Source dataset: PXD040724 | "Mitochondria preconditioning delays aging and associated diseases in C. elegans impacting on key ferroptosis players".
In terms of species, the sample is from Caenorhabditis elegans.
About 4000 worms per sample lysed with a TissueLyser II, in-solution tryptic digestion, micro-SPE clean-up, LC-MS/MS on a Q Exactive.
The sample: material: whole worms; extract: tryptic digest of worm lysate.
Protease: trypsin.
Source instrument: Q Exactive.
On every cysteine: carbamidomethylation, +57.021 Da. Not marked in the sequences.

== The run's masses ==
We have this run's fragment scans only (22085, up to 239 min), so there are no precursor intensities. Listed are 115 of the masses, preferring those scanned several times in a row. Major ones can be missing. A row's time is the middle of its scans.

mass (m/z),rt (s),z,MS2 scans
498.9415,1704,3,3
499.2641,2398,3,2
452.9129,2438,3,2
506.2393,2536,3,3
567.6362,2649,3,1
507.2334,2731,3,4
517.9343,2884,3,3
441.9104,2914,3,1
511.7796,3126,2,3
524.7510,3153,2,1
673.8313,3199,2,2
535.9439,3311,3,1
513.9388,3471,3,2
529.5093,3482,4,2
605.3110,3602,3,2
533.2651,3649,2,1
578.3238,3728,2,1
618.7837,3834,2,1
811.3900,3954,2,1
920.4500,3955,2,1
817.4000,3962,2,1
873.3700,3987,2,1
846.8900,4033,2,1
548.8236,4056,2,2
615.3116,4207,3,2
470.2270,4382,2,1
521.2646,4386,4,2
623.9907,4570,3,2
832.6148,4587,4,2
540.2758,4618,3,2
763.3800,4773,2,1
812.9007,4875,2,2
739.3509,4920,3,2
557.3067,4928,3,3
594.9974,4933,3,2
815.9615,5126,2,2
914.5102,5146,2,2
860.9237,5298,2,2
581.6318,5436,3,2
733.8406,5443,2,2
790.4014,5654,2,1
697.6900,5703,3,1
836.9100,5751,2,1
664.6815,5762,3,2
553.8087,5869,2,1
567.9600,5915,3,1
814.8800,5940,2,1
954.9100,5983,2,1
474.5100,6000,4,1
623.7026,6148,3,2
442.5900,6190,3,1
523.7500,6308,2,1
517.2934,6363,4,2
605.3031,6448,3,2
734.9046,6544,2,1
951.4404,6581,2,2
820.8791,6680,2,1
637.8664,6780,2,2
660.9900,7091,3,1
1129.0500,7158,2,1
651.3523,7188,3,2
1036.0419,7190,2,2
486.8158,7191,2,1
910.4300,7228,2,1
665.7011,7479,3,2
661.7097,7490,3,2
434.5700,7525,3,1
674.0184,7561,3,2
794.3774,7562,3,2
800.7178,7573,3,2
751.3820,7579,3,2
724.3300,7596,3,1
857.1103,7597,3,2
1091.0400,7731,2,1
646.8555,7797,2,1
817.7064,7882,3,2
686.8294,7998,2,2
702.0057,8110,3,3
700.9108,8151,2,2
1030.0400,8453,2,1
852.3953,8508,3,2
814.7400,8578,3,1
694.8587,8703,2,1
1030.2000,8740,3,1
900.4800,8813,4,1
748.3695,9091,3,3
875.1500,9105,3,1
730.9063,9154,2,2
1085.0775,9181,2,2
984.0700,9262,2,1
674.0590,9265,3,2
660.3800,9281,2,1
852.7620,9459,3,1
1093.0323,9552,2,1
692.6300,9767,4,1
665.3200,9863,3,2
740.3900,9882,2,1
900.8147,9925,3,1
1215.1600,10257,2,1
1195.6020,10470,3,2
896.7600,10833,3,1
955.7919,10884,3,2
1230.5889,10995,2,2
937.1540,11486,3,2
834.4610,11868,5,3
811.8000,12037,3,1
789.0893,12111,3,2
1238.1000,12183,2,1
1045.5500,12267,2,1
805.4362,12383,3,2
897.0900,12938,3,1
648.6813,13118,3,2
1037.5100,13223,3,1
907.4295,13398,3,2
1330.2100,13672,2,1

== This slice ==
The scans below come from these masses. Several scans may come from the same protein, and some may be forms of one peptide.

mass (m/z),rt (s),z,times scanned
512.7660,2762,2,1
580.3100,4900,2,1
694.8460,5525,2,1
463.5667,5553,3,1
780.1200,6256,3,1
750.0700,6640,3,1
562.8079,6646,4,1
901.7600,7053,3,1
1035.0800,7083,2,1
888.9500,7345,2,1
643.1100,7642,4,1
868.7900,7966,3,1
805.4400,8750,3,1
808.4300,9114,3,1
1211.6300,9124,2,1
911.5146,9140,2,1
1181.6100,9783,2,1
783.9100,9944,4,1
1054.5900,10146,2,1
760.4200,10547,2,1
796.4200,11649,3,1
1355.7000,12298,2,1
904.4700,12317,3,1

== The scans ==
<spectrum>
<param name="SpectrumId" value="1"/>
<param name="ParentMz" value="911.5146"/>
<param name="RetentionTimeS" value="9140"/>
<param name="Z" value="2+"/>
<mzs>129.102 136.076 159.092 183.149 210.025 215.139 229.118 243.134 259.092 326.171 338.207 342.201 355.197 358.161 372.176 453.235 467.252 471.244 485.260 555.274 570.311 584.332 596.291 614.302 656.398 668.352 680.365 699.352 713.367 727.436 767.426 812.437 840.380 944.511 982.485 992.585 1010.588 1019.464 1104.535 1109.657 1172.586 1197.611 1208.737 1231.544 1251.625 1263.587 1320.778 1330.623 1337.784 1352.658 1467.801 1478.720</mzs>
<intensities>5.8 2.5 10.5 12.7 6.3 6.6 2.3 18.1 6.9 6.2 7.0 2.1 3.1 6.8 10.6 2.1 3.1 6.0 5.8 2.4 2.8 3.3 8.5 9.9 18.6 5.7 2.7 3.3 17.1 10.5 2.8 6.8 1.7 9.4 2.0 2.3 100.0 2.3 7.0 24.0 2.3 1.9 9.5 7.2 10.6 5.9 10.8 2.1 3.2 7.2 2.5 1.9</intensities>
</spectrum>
Putative peptide: ELLEEVVPSVAPIDLAK
How sure: fairly high
Protein: S-formylglutathione hydrolase (CELE_Y48G10A.1, G5EF86)
Annotation: y10+ at 1010.588, y11+ at 1109.657, y6+ at 656.398, b2+ at 243.134, b6+ at 713.367, int LEE at 372.176, y7+ at 727.436, b5+ at 614.302, b5-H2O+ at 596.291, b3-H2O+ at 338.207, int EE at 259.092, b7+ at 812.437, int EEV at 358.161, a2+ at 215.139, int PID at 326.171, int LEEV at 471.244, b4+ at 485.260, y1-H2O+ at 129.102, int PSVA at 355.197, b4-H2O+ at 467.252, y10-H2O+ at 992.585, int EV at 229.118, int IDL at 342.201
Another precursor seems to contribute: PIQTDLVGKWNFVSSENFDEYLK, charge 3, m/z 910.46; its peaks: b5+ at 555.274, b7+ at 767.426, y10+ at 1231.544, y11+ at 1330.623

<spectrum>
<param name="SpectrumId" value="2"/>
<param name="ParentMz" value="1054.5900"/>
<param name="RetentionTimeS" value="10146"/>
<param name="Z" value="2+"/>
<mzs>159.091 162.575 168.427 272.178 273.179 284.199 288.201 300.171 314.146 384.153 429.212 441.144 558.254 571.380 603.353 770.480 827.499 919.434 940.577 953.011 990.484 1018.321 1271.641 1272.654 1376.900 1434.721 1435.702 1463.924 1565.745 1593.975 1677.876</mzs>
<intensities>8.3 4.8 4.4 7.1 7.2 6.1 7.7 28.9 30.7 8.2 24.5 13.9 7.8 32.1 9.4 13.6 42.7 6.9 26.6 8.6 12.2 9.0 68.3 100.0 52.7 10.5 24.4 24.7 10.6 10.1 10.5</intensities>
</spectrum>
Putative peptide: NAQMAESPLLLIGGAAPTLLK
How sure: fairly high
Protein: 2-hydroxyacyl-CoA lyase 2 (T26C12.1, O61856)
Annotation: y14+ at 1376.900, y9+ at 827.499, y5+ at 571.380, b3+ at 314.146, y10+ at 940.577, y15+ at 1463.924, y8+ at 770.480, int LIG at 284.199

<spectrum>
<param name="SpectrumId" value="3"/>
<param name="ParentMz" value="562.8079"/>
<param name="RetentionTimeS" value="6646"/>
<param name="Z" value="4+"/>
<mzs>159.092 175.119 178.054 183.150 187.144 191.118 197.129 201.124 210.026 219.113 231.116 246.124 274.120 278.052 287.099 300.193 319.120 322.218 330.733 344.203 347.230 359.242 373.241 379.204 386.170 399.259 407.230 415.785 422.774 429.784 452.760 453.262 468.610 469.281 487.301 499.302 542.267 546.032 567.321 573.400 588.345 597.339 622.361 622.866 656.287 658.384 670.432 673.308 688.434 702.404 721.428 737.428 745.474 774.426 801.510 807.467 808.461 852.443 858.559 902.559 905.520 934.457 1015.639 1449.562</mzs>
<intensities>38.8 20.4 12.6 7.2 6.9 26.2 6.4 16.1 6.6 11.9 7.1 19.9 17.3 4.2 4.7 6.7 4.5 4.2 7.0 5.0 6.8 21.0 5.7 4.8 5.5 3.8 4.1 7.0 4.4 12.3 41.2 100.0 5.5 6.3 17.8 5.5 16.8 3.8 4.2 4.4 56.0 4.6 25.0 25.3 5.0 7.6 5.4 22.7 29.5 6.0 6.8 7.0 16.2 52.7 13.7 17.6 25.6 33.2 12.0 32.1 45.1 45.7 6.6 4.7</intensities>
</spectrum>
Putative peptide: HKLPVIGIVGNDACWTQIAR
How sure: fairly high
Protein: 2-hydroxyacyl-CoA lyase 2 (T26C12.1, O61856)
Annotation: y5+ at 588.345, y6+ at 774.426, y7+ at 934.457, immonium W at 159.092, b12++ M+1 at 622.866, b12++ at 622.361, y3+ at 359.242, y1+ at 175.119, y4+ at 487.301, b7+ at 745.474, b8++ at 429.784, b8+ at 858.559, b7++ at 373.241, int VGND at 386.170, y6-NH3++ at 379.204, int GND at 287.099

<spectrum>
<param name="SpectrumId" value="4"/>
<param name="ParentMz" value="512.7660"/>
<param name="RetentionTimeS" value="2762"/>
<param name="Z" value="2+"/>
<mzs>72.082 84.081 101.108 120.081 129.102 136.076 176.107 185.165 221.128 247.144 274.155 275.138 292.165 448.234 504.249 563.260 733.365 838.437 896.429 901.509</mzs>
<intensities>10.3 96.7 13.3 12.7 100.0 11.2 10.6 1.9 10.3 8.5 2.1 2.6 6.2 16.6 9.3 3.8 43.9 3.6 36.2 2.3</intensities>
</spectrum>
Putative peptide: KYGLDLCR
How sure: high
Protein: Small ribosomal subunit protein uS14 (rps-29, P90983)
Annotation: immonium K-NH3 at 84.081, y6+ at 733.365, y7+ at 896.429, y3+ at 448.234, a1+ at 101.108, immonium Y at 136.076, parent-NH3++ at 504.249, b2+ at 292.165, y4+ at 563.260, b2-NH3+ at 275.138, b2-H2O+ at 274.155

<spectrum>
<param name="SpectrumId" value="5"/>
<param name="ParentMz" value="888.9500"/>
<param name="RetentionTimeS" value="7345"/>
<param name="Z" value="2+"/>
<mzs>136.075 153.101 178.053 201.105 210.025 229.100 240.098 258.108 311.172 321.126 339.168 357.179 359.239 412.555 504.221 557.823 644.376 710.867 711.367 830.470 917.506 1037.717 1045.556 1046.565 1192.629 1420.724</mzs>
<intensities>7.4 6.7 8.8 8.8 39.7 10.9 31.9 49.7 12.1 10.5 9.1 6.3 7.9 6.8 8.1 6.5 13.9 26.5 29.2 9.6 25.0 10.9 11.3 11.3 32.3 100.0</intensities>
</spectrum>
Putative peptide: EQVPMFQSSVAVDLAR
How sure: high
Protein: 2-hydroxyacyl-CoA lyase 2 (T26C12.1, O61856)
Annotation: y13+ at 1420.724, b2+ at 258.108, y11+ at 1192.629, b2-H2O+ at 240.098, y13++ M+1 at 711.367, y13++ at 710.867, y9+ at 917.506, y6+ at 644.376, y10+ at 1045.556, y10+ M+1 at 1046.565, int PM at 229.100, y8+ at 830.470, b3-H2O+ at 339.168, int PM-CO at 201.105, y3+ at 359.239, b3+ at 357.179

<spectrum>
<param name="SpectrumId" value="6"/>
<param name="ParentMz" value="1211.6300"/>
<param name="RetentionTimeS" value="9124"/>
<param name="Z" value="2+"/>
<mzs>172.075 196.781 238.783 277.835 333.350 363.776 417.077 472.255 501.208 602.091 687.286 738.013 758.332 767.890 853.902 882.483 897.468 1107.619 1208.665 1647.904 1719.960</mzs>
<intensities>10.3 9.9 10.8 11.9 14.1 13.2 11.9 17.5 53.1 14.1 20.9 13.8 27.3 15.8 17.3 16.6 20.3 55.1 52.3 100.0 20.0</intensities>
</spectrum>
Putative peptide: QFGNAWAPQTITPLPTNIPMPK
How sure: low
Protein: 2-hydroxyacyl-CoA lyase 2 (T26C12.1, O61856), if the peptide is right
Annotation: y15+ at 1647.904, y10+ at 1107.619, b5-NH3+ at 501.208, y11+ at 1208.665, b6-NH3+ at 687.286, y4+ at 472.255

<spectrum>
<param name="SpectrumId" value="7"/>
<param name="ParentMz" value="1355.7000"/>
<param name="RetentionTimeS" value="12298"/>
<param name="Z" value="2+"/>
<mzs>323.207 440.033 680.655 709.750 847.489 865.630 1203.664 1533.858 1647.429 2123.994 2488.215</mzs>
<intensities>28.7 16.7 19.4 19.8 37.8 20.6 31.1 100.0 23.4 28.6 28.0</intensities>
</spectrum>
Putative peptide: SGCPGPVFVEFPVDVLYPYELVVK
How sure: low
Protein: 2-hydroxyacyl-CoA lyase 2 (T26C12.1, O61856), if the peptide is right
Annotation: y13+ at 1533.858, y7+ at 847.489, y21++ at 1203.664, b19+ at 2123.994

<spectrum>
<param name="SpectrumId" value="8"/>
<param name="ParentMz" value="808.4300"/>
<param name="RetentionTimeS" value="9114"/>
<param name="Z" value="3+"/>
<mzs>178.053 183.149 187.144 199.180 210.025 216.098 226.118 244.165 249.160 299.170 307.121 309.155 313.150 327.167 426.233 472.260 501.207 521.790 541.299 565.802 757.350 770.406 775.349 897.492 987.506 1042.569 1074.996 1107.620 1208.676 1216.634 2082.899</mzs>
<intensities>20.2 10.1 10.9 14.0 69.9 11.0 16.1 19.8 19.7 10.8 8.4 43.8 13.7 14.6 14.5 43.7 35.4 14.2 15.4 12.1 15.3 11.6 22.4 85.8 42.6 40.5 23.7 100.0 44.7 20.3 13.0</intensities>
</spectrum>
Putative peptide: QFGNAWAPQTITPLPTNIPMPK with an M+1 precursor
How sure: fairly high
Protein: 2-hydroxyacyl-CoA lyase 2 (T26C12.1, O61856)
Annotation: y10+ at 1107.620, y8+ at 897.492, y11+ at 1208.676, int PQT-H2O at 309.155, y4+ at 472.260, b5-NH3+ at 501.207, b7+ at 775.349, y2+ at 244.165, int PQ at 226.118, int PQTIT at 541.299, b7-H2O+ at 757.350, int PQT at 327.167, int LPTN at 426.233, int PTN at 313.150, int TN at 216.098

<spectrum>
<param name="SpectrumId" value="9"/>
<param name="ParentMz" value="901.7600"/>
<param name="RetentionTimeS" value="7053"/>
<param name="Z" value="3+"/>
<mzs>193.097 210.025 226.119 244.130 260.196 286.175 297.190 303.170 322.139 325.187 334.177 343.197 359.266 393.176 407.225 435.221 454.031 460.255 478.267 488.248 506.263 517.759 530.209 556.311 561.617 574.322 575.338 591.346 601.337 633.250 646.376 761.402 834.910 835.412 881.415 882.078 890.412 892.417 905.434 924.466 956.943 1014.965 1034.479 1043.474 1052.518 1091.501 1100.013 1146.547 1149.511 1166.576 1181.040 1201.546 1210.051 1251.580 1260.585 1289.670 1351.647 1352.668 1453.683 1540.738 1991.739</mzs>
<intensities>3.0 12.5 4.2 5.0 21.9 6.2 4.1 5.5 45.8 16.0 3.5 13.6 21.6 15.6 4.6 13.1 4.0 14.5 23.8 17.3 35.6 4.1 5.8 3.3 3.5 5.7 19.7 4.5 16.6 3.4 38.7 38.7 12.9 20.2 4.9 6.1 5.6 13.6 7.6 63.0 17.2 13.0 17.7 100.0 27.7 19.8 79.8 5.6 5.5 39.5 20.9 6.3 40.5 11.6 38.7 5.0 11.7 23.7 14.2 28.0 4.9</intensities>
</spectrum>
Putative peptide: ALTGYLGDEDKSTWNQYDASEVLK
How sure: high
Protein: S-formylglutathione hydrolase (CELE_Y48G10A.1, G5EF86)
Annotation: y8+ at 924.466, int TGY at 322.139, y10+ at 1166.576, y6+ at 646.376, y7+ at 761.402, b5+ at 506.263, y13+ at 1540.738, y9+ at 1052.518, a5+ at 478.267, y11+ at 1352.668, y2+ at 260.196, y3+ at 359.266, y20++ at 1181.040, y14++ M+1 at 835.412, y5+ at 575.338, y18-NH3++ at 1034.479, b5-H2O+ at 488.248, y16++ at 956.943, b6-H2O+ at 601.337, b4-H2O+ at 325.187, y12+ at 1453.683, b4+ at 343.197, y15++ at 892.417, int LTGY at 435.221, y14++ at 834.910, b13+ at 1351.647, y22-NH3++ at 1251.580, b3+ at 286.175, b16++ at 890.412, b11-NH3+ at 1146.547, int DK at 244.130, b16-H2O++ at 881.415, y9-H2O++ at 517.759, int GYL at 334.177

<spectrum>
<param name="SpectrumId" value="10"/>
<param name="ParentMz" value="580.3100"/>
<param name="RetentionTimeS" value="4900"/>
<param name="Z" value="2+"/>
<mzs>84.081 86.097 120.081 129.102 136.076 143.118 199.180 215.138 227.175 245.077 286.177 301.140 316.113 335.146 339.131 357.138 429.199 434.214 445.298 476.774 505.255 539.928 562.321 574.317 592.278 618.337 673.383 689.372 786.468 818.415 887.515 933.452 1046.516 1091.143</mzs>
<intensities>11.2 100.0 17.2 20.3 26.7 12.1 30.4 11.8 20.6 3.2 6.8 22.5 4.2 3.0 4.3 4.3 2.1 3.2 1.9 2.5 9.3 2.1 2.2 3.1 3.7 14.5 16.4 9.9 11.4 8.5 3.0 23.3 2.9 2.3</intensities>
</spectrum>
Putative peptide: ILDEALAVCR
How sure: high
Protein: 2-hydroxyacyl-CoA lyase 2 (T26C12.1, O61856)
Annotation: immonium L/I at 86.097, a2+ at 199.180, y8+ at 933.452, b2+ at 227.175, y5+ at 618.337, y6+ at 689.372, y4+ at 505.255, y7+ at 818.415, int DEA at 316.113, y3+ at 434.214, int DE at 245.077, y2+ at 335.146, y9+ at 1046.516, int LDEA at 429.199

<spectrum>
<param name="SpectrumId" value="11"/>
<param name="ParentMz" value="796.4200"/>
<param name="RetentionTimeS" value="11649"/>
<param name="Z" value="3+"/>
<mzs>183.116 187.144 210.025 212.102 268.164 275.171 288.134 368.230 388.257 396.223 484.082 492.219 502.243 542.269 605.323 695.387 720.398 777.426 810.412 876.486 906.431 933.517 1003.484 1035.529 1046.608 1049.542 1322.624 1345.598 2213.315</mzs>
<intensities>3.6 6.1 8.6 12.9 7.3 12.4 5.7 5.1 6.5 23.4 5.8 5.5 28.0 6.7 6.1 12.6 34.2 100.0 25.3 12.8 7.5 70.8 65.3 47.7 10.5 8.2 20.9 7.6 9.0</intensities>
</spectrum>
Putative peptide: GPLQWLDPGAFGTLGVGGGFALGAK with an M+1 precursor
How sure: high
Protein: 2-hydroxyacyl-CoA lyase 2 (T26C12.1, O61856)
Annotation: y9+ at 777.426, y11+ at 933.517, b10+ at 1035.529, y8+ at 720.398, b7+ at 810.412, b4+ at 396.223, y10+ at 876.486, b6+ at 695.387, y3+ at 275.171, y12+ at 1046.608, b3+ at 268.164, y4+ at 388.257, a4+ at 368.230

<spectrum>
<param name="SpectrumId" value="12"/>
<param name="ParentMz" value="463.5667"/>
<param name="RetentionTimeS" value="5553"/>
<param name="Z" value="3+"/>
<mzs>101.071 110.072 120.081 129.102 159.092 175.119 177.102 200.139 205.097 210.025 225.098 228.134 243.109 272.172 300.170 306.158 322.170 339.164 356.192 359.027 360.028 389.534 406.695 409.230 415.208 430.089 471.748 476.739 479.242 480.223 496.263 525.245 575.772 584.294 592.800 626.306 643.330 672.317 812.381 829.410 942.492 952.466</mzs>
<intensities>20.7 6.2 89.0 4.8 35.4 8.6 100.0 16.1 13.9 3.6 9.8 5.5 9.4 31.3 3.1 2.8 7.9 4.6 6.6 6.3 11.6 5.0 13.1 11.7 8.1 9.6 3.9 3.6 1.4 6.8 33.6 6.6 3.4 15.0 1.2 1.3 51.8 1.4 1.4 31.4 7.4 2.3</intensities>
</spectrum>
Putative peptide: GFQNLWFSHPR
How sure: high
Protein: Small ribosomal subunit protein uS14 (rps-29, P90983)
Annotation: a2+ at 177.102, immonium F at 120.081, y5+ at 643.330, immonium W at 159.092, y4+ at 496.263, y6+ at 829.410, y2+ at 272.172, immonium Q at 101.071, int NL-CO at 200.139, y9-NH3++ at 584.294, b2+ at 205.097, y6-NH3++ at 406.695, y3+ at 409.230, int SH at 225.098, int QN at 243.109, y1+ at 175.119, y6++ at 415.208, y5++ at 322.170, y7+ at 942.492, int QNL at 356.192, immonium H at 110.072, int NL at 228.134, y7++ at 471.748, int LW at 300.170, y6-NH3+ at 812.381, y5-NH3+ at 626.306, y9++ at 592.800

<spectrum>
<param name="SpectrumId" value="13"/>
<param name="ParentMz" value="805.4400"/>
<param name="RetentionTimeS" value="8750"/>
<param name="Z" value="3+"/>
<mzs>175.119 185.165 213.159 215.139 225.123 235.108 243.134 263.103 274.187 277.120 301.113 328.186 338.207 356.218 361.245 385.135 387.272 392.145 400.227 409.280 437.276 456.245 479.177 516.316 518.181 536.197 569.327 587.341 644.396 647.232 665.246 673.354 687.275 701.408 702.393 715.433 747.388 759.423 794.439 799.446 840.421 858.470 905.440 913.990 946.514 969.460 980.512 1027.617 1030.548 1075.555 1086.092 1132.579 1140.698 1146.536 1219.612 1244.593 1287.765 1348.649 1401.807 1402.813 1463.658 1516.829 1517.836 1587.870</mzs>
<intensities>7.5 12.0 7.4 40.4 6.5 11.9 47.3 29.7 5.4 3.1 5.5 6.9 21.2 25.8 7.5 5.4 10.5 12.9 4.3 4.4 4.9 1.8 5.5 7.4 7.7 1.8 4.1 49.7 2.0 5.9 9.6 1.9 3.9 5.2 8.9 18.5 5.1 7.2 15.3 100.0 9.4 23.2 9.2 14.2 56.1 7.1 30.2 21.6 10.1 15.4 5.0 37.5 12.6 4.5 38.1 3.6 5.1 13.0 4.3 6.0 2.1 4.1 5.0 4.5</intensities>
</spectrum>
Putative peptide: EILVDQGAADNFLAQLKPETLK with an M+1 precursor
How sure: fairly high
Competing matches: EILVDQ(deam)GAADNFLAQLKPETLK, very low
Protein: S-formylglutathione hydrolase (CELE_Y48G10A.1, G5EF86)
Annotation (top candidate): y5+ at 587.341, b2+ at 243.134, a2+ at 215.139, b3+ at 356.218, y16++ at 858.470, y9+ at 1027.617, b3-H2O+ at 338.207, y6+ at 715.433, y14++ at 794.439, b17++ at 913.990, y10+ at 1140.698, y3+ at 361.245, int LVD at 328.186, b2-H2O+ at 225.123, y12+ M+1 at 1402.813, int DQG at 301.113, y12++ at 701.408, y11+ at 1287.765, y13+ M+1 at 1517.836, y20++ at 1086.092, b4-H2O+ at 437.276, y14+ at 1587.870, y12+ at 1401.807, y13+ at 1516.829, y5-H2O+ at 569.327, int LVDQ at 456.245

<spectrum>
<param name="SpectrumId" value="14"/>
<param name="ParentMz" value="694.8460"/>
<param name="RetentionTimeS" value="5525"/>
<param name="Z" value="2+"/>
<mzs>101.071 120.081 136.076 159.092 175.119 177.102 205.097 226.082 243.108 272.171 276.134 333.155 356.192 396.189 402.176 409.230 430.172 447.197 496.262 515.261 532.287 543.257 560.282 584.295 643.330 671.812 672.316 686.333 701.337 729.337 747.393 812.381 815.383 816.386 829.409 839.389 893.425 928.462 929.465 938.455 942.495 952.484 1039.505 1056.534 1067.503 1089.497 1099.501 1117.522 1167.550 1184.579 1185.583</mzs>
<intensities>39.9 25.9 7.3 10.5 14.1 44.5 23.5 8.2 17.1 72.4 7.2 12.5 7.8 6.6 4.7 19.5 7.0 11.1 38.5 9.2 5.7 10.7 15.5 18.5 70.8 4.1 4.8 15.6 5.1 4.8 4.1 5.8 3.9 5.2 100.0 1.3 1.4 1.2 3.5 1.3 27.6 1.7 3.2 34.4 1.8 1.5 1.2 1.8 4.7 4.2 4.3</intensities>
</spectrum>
The same neutral mass as scan 12, at another charge and at about the same time. Shared peaks include that scan's b2+, y1+, y2+, y3+, y4+, y5+, y6+ and y7+.
Putative peptide: GFQNLWFSHPR
How sure: high
Protein: Small ribosomal subunit protein uS14 (rps-29, P90983)
Annotation: y6+ at 829.409, y2+ at 272.171, y5+ at 643.330, a2+ at 177.102, immonium Q at 101.071, y4+ at 496.262, y8+ at 1056.534, y7+ at 942.495, immonium F at 120.081, b2+ at 205.097, y3+ at 409.230, int QN at 243.108, parent-NH3++ at 686.333, b5+ at 560.282, y1+ at 175.119, b3+ at 333.155, b4+ at 447.197, b5-NH3+ at 543.257, immonium W at 159.092, int QNL at 356.192, int FQ at 276.134, b4-NH3+ at 430.172, y6-NH3+ at 812.381, a5+ at 532.287, b6-NH3+ at 729.337, y8-NH3+ at 1039.505, b9+ at 1117.522, b7+ at 893.425, b9-H2O+ at 1099.501

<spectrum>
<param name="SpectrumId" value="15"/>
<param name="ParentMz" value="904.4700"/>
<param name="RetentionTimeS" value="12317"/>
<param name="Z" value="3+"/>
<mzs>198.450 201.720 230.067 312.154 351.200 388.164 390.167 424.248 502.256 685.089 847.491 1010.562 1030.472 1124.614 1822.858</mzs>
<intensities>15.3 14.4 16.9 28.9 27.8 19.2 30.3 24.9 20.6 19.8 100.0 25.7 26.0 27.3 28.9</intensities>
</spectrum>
Putative peptide: SGCPGPVFVEFPVDVLYPYELVVK with an M+1 precursor
How sure: low
Protein: 2-hydroxyacyl-CoA lyase 2 (T26C12.1, O61856), if the peptide is right
Annotation: y7+ at 847.491, int PYE at 390.167, int PVD at 312.154, int PGPV at 351.200, b10+ at 1030.472, y8+ at 1010.562, y7++ at 424.248

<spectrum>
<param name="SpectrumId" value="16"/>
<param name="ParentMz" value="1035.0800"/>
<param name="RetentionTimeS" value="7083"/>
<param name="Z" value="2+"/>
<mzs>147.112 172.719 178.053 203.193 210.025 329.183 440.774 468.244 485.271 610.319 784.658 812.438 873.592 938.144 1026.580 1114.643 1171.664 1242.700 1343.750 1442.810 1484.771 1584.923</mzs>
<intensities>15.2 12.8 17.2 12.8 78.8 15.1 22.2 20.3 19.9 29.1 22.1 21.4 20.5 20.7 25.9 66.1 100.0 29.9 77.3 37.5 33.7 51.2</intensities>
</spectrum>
Putative peptide: QSIGVAAVTAGPGLTNTITAVK
How sure: fairly high
Protein: 2-hydroxyacyl-CoA lyase 2 (T26C12.1, O61856)
Annotation: y12+ at 1171.664, y14+ at 1343.750, y11+ at 1114.643, y15+ at 1442.810, y13+ at 1242.700, b7-NH3+ at 610.319, b5-NH3+ at 468.244, b5+ at 485.271, y1+ at 147.112, b3+ at 329.183

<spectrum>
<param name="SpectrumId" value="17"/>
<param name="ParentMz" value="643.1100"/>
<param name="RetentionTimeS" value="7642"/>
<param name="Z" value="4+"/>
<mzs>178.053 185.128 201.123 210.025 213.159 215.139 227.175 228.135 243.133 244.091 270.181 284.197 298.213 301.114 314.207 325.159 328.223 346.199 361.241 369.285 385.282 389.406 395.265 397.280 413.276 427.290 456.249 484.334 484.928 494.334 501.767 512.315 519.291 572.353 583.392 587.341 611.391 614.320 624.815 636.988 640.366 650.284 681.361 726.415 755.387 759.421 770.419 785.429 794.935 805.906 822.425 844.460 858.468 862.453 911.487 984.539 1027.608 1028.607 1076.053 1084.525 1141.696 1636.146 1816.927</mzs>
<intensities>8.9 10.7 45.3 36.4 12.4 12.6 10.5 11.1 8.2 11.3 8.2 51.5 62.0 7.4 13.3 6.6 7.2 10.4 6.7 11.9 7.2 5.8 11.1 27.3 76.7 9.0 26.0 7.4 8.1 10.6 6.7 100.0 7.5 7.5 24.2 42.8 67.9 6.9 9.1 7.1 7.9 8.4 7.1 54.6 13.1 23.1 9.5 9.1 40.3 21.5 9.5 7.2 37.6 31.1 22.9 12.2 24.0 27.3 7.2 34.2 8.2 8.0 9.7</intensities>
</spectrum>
Putative peptide: REILVDQGAADNFLAQLKPETLK
How sure: fairly high
Protein: S-formylglutathione hydrolase (CELE_Y48G10A.1, G5EF86)
Annotation: b4+ at 512.315, b5+ at 611.391, b6+ at 726.415, y5+ at 587.341, y16++ at 858.468, b16-H2O++ at 862.453, y9+ M+1 at 1028.607, b8++ at 456.249, a5+ at 583.392, y9+ at 1027.608, b8+ at 911.487, y14-H2O++ at 785.429, int DQG at 301.114, y3+ at 361.241

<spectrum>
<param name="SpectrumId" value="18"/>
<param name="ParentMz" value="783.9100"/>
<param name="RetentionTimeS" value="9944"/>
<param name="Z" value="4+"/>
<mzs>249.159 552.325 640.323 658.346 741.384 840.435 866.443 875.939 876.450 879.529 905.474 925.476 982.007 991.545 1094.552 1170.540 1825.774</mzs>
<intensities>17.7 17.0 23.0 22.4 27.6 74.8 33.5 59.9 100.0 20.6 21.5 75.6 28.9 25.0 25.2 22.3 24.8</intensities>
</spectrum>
Putative peptide: TLDQSLPDDAILVADGGDFVGSAAYIVRPR with an M+1 precursor
How sure: low
Protein: 2-hydroxyacyl-CoA lyase 2 (T26C12.1, O61856), if the peptide is right
Annotation: y18++ at 925.476, y16++ at 840.435, y17++ at 875.939, y19++ at 982.007, b6-H2O+ at 640.323, b6+ at 658.346

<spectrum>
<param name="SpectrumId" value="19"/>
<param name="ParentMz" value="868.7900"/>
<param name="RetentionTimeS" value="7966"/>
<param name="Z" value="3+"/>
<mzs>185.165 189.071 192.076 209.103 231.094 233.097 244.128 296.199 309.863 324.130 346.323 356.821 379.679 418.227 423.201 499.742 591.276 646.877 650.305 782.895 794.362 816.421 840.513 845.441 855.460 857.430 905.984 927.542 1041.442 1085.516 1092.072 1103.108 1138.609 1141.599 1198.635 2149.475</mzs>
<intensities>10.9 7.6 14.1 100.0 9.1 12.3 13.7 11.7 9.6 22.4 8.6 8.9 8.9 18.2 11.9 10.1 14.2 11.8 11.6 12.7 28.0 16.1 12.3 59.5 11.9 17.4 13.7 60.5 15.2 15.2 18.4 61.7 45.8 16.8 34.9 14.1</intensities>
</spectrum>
Putative peptide: AHDVEEIFVLCGGHISPILVAAEK
How sure: fairly high
Protein: 2-hydroxyacyl-CoA lyase 2 (T26C12.1, O61856)
Annotation: b2+ at 209.103, y9+ at 927.542, y22++ at 1198.635, b7+ at 794.362, b3+ at 324.130, y4+ at 418.227, y17++ at 905.984, y8+ at 840.513, b4+ at 423.201

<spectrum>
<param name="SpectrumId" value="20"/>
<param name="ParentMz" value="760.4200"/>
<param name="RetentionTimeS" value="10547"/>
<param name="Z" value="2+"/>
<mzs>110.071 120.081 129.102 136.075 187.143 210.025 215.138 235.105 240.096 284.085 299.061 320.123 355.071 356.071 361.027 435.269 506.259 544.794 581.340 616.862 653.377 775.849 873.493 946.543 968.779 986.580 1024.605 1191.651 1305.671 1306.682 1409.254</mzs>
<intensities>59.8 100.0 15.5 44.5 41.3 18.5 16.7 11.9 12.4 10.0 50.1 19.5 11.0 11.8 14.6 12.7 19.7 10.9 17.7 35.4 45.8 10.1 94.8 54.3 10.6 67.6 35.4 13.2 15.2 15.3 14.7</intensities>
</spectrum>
Putative peptide: LTN(deam)GFLNPLNFLR
How sure: medium
Protein: 2-hydroxyacyl-CoA lyase 2 (T26C12.1, O61856), if the peptide is right
Annotation: immonium F at 120.081, y7+ at 873.493, y8+ at 986.580, a2+ at 187.143, int N(deam)GF at 320.123, b2+ at 215.138, y11+ M+1 at 1306.682, y11+ at 1305.671, y3+ at 435.269

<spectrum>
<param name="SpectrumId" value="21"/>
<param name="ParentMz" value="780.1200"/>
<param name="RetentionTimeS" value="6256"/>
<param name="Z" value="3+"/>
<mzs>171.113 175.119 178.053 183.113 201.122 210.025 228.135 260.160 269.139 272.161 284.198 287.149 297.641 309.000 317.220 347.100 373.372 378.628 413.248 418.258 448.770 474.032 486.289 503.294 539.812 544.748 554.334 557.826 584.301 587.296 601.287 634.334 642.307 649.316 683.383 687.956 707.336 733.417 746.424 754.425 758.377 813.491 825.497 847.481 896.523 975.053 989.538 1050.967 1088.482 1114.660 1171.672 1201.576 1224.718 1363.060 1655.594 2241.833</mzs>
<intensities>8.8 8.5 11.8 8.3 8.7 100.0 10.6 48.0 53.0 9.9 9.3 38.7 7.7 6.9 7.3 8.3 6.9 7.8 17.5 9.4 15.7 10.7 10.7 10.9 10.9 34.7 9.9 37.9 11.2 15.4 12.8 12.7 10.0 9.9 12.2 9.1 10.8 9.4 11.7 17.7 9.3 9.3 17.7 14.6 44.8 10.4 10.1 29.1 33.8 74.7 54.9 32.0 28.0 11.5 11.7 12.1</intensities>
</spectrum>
Putative peptide: LRQSIGVAAVTAGPGLTNTITAVK
How sure: fairly high
Protein: 2-hydroxyacyl-CoA lyase 2 (T26C12.1, O61856)
Annotation: y11+ at 1114.660, y12+ at 1171.672, b9+ at 896.523, y11++ at 557.826, b13+ at 1224.718, b8+ at 825.497, b8++ at 413.248, b9++ at 448.770, y8+ at 847.481, b16++ at 746.424, int PGLTNT at 584.301, b11-H2O++ at 539.812, int GVA at 228.135, int AVT at 272.161, y4-NH3++ at 201.122, y3+ at 317.220

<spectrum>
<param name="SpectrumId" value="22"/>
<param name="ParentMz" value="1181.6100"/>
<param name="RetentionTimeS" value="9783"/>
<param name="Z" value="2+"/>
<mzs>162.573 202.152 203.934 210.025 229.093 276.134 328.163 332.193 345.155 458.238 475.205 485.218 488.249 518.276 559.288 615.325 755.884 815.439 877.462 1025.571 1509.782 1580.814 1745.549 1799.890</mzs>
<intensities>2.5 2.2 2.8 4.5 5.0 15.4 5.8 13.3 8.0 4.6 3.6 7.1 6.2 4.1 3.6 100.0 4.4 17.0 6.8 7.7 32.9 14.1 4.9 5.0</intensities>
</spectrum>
Putative peptide: FQSISAFAPICNPITVPWGQK with an M+1 precursor
How sure: fairly high
Protein: S-formylglutathione hydrolase (CELE_Y48G10A.1, G5EF86)
Annotation: y5+ at 615.325, y13+ at 1509.782, y7+ at 815.439, b2+ at 276.134, y14+ at 1580.814, y3+ at 332.193, b3-H2O+ at 345.155, y9+ at 1025.571, int PICN at 485.218, b4-H2O+ at 458.238, y4+ at 518.276

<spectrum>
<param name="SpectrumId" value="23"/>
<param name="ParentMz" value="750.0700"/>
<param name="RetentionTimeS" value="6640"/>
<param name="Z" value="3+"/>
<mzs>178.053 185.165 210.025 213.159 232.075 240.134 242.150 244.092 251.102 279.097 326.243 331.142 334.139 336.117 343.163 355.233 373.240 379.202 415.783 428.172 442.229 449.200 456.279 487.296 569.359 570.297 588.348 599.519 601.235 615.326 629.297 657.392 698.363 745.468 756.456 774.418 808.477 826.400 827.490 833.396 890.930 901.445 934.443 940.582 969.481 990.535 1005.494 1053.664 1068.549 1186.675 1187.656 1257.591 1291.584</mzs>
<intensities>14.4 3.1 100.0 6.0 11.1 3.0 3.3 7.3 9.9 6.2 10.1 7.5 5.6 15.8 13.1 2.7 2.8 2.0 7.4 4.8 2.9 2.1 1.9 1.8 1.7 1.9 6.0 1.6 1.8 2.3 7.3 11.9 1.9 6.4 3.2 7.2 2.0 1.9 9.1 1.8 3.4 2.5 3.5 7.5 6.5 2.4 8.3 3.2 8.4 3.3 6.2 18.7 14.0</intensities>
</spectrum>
Same neutral mass as scan 3, at another charge and at about the same time. Shared peaks include scan 3's b7+, b7++, y4+, y5+, y6+ and y7+.
Putative peptide: HKLPVIGIVGNDACWTQIAR
How sure: fairly high
Protein: 2-hydroxyacyl-CoA lyase 2 (T26C12.1, O61856)
Annotation: y11+ at 1291.584, y8+ at 1005.494, b9-NH3+ at 940.582, y6+ at 774.418, b7+ at 745.468, y5+ at 588.348, y7+ at 934.443, b7++ at 373.240, y6-NH3++ at 379.202, y4+ at 487.296

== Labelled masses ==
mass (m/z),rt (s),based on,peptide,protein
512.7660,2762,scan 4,KYGLDLCR,rps-29
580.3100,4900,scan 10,ILDEALAVCR,T26C12.1
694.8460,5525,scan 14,GFQNLWFSHPR,rps-29
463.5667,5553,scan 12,GFQNLWFSHPR,rps-29
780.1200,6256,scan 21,LRQSIGVAAVTAGPGLTNTITAVK,T26C12.1
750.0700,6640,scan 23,HKLPVIGIVGNDACWTQIAR,T26C12.1
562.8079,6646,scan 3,HKLPVIGIVGNDACWTQIAR,T26C12.1
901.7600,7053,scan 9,ALTGYLGDEDKSTWNQYDASEVLK,S-formylglutathione hydrolase (G5EF86)
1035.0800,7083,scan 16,QSIGVAAVTAGPGLTNTITAVK,T26C12.1
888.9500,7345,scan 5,EQVPMFQSSVAVDLAR,T26C12.1
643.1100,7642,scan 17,REILVDQGAADNFLAQLKPETLK,S-formylglutathione hydrolase (G5EF86)
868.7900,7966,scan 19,AHDVEEIFVLCGGHISPILVAAEK,T26C12.1
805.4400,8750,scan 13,EILVDQGAADNFLAQLKPETLK with an M+1 precursor,S-formylglutathione hydrolase (G5EF86)
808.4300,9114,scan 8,QFGNAWAPQTITPLPTNIPMPK with an M+1 precursor,T26C12.1
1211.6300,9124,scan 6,QFGNAWAPQTITPLPTNIPMPK (uncertain),"T26C12.1, if the peptide is right"
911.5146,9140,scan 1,ELLEEVVPSVAPIDLAK,S-formylglutathione hydrolase (G5EF86)
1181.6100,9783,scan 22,FQSISAFAPICNPITVPWGQK with an M+1 precursor,S-formylglutathione hydrolase (G5EF86)
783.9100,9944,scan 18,TLDQSLPDDAILVADGGDFVGSAAYIVRPR with an M+1 precursor (uncertain),"T26C12.1, if the peptide is right"
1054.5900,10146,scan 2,NAQMAESPLLLIGGAAPTLLK,T26C12.1
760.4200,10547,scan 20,LTN(deam)GFLNPLNFLR (uncertain),"T26C12.1, if the peptide is right"
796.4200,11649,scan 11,GPLQWLDPGAFGTLGVGGGFALGAK with an M+1 precursor,T26C12.1
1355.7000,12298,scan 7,SGCPGPVFVEFPVDVLYPYELVVK (uncertain),"T26C12.1, if the peptide is right"
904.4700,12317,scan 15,SGCPGPVFVEFPVDVLYPYELVVK with an M+1 precursor (uncertain),"T26C12.1, if the peptide is right"

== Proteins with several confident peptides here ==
- Scans 1, 9, 13, 17 and 22: 5 peptides of S-formylglutathione hydrolase (CELE_Y48G10A.1, G5EF86). These scans cover residues 127-143, 167-211 and 218-240 of its 280 residues.
- Scans 2, 3, 5, 8, 10, 11, 16, 19, 21 and 23: 9 peptides of 2-hydroxyacyl-CoA lyase 2 (T26C12.1, O61856). These scans cover residues 68-91, 115-159, 252-273, 490-514, 544-579 and 607-616 of its 640 residues. Scans 6, 7, 15, 18 and 20 may belong here too.
- Scans 4, 12 and 14: 2 peptides of Small ribosomal subunit protein uS14 (rps-29, P90983). These scans cover residues 2-12 and 33-40 of its 56 residues.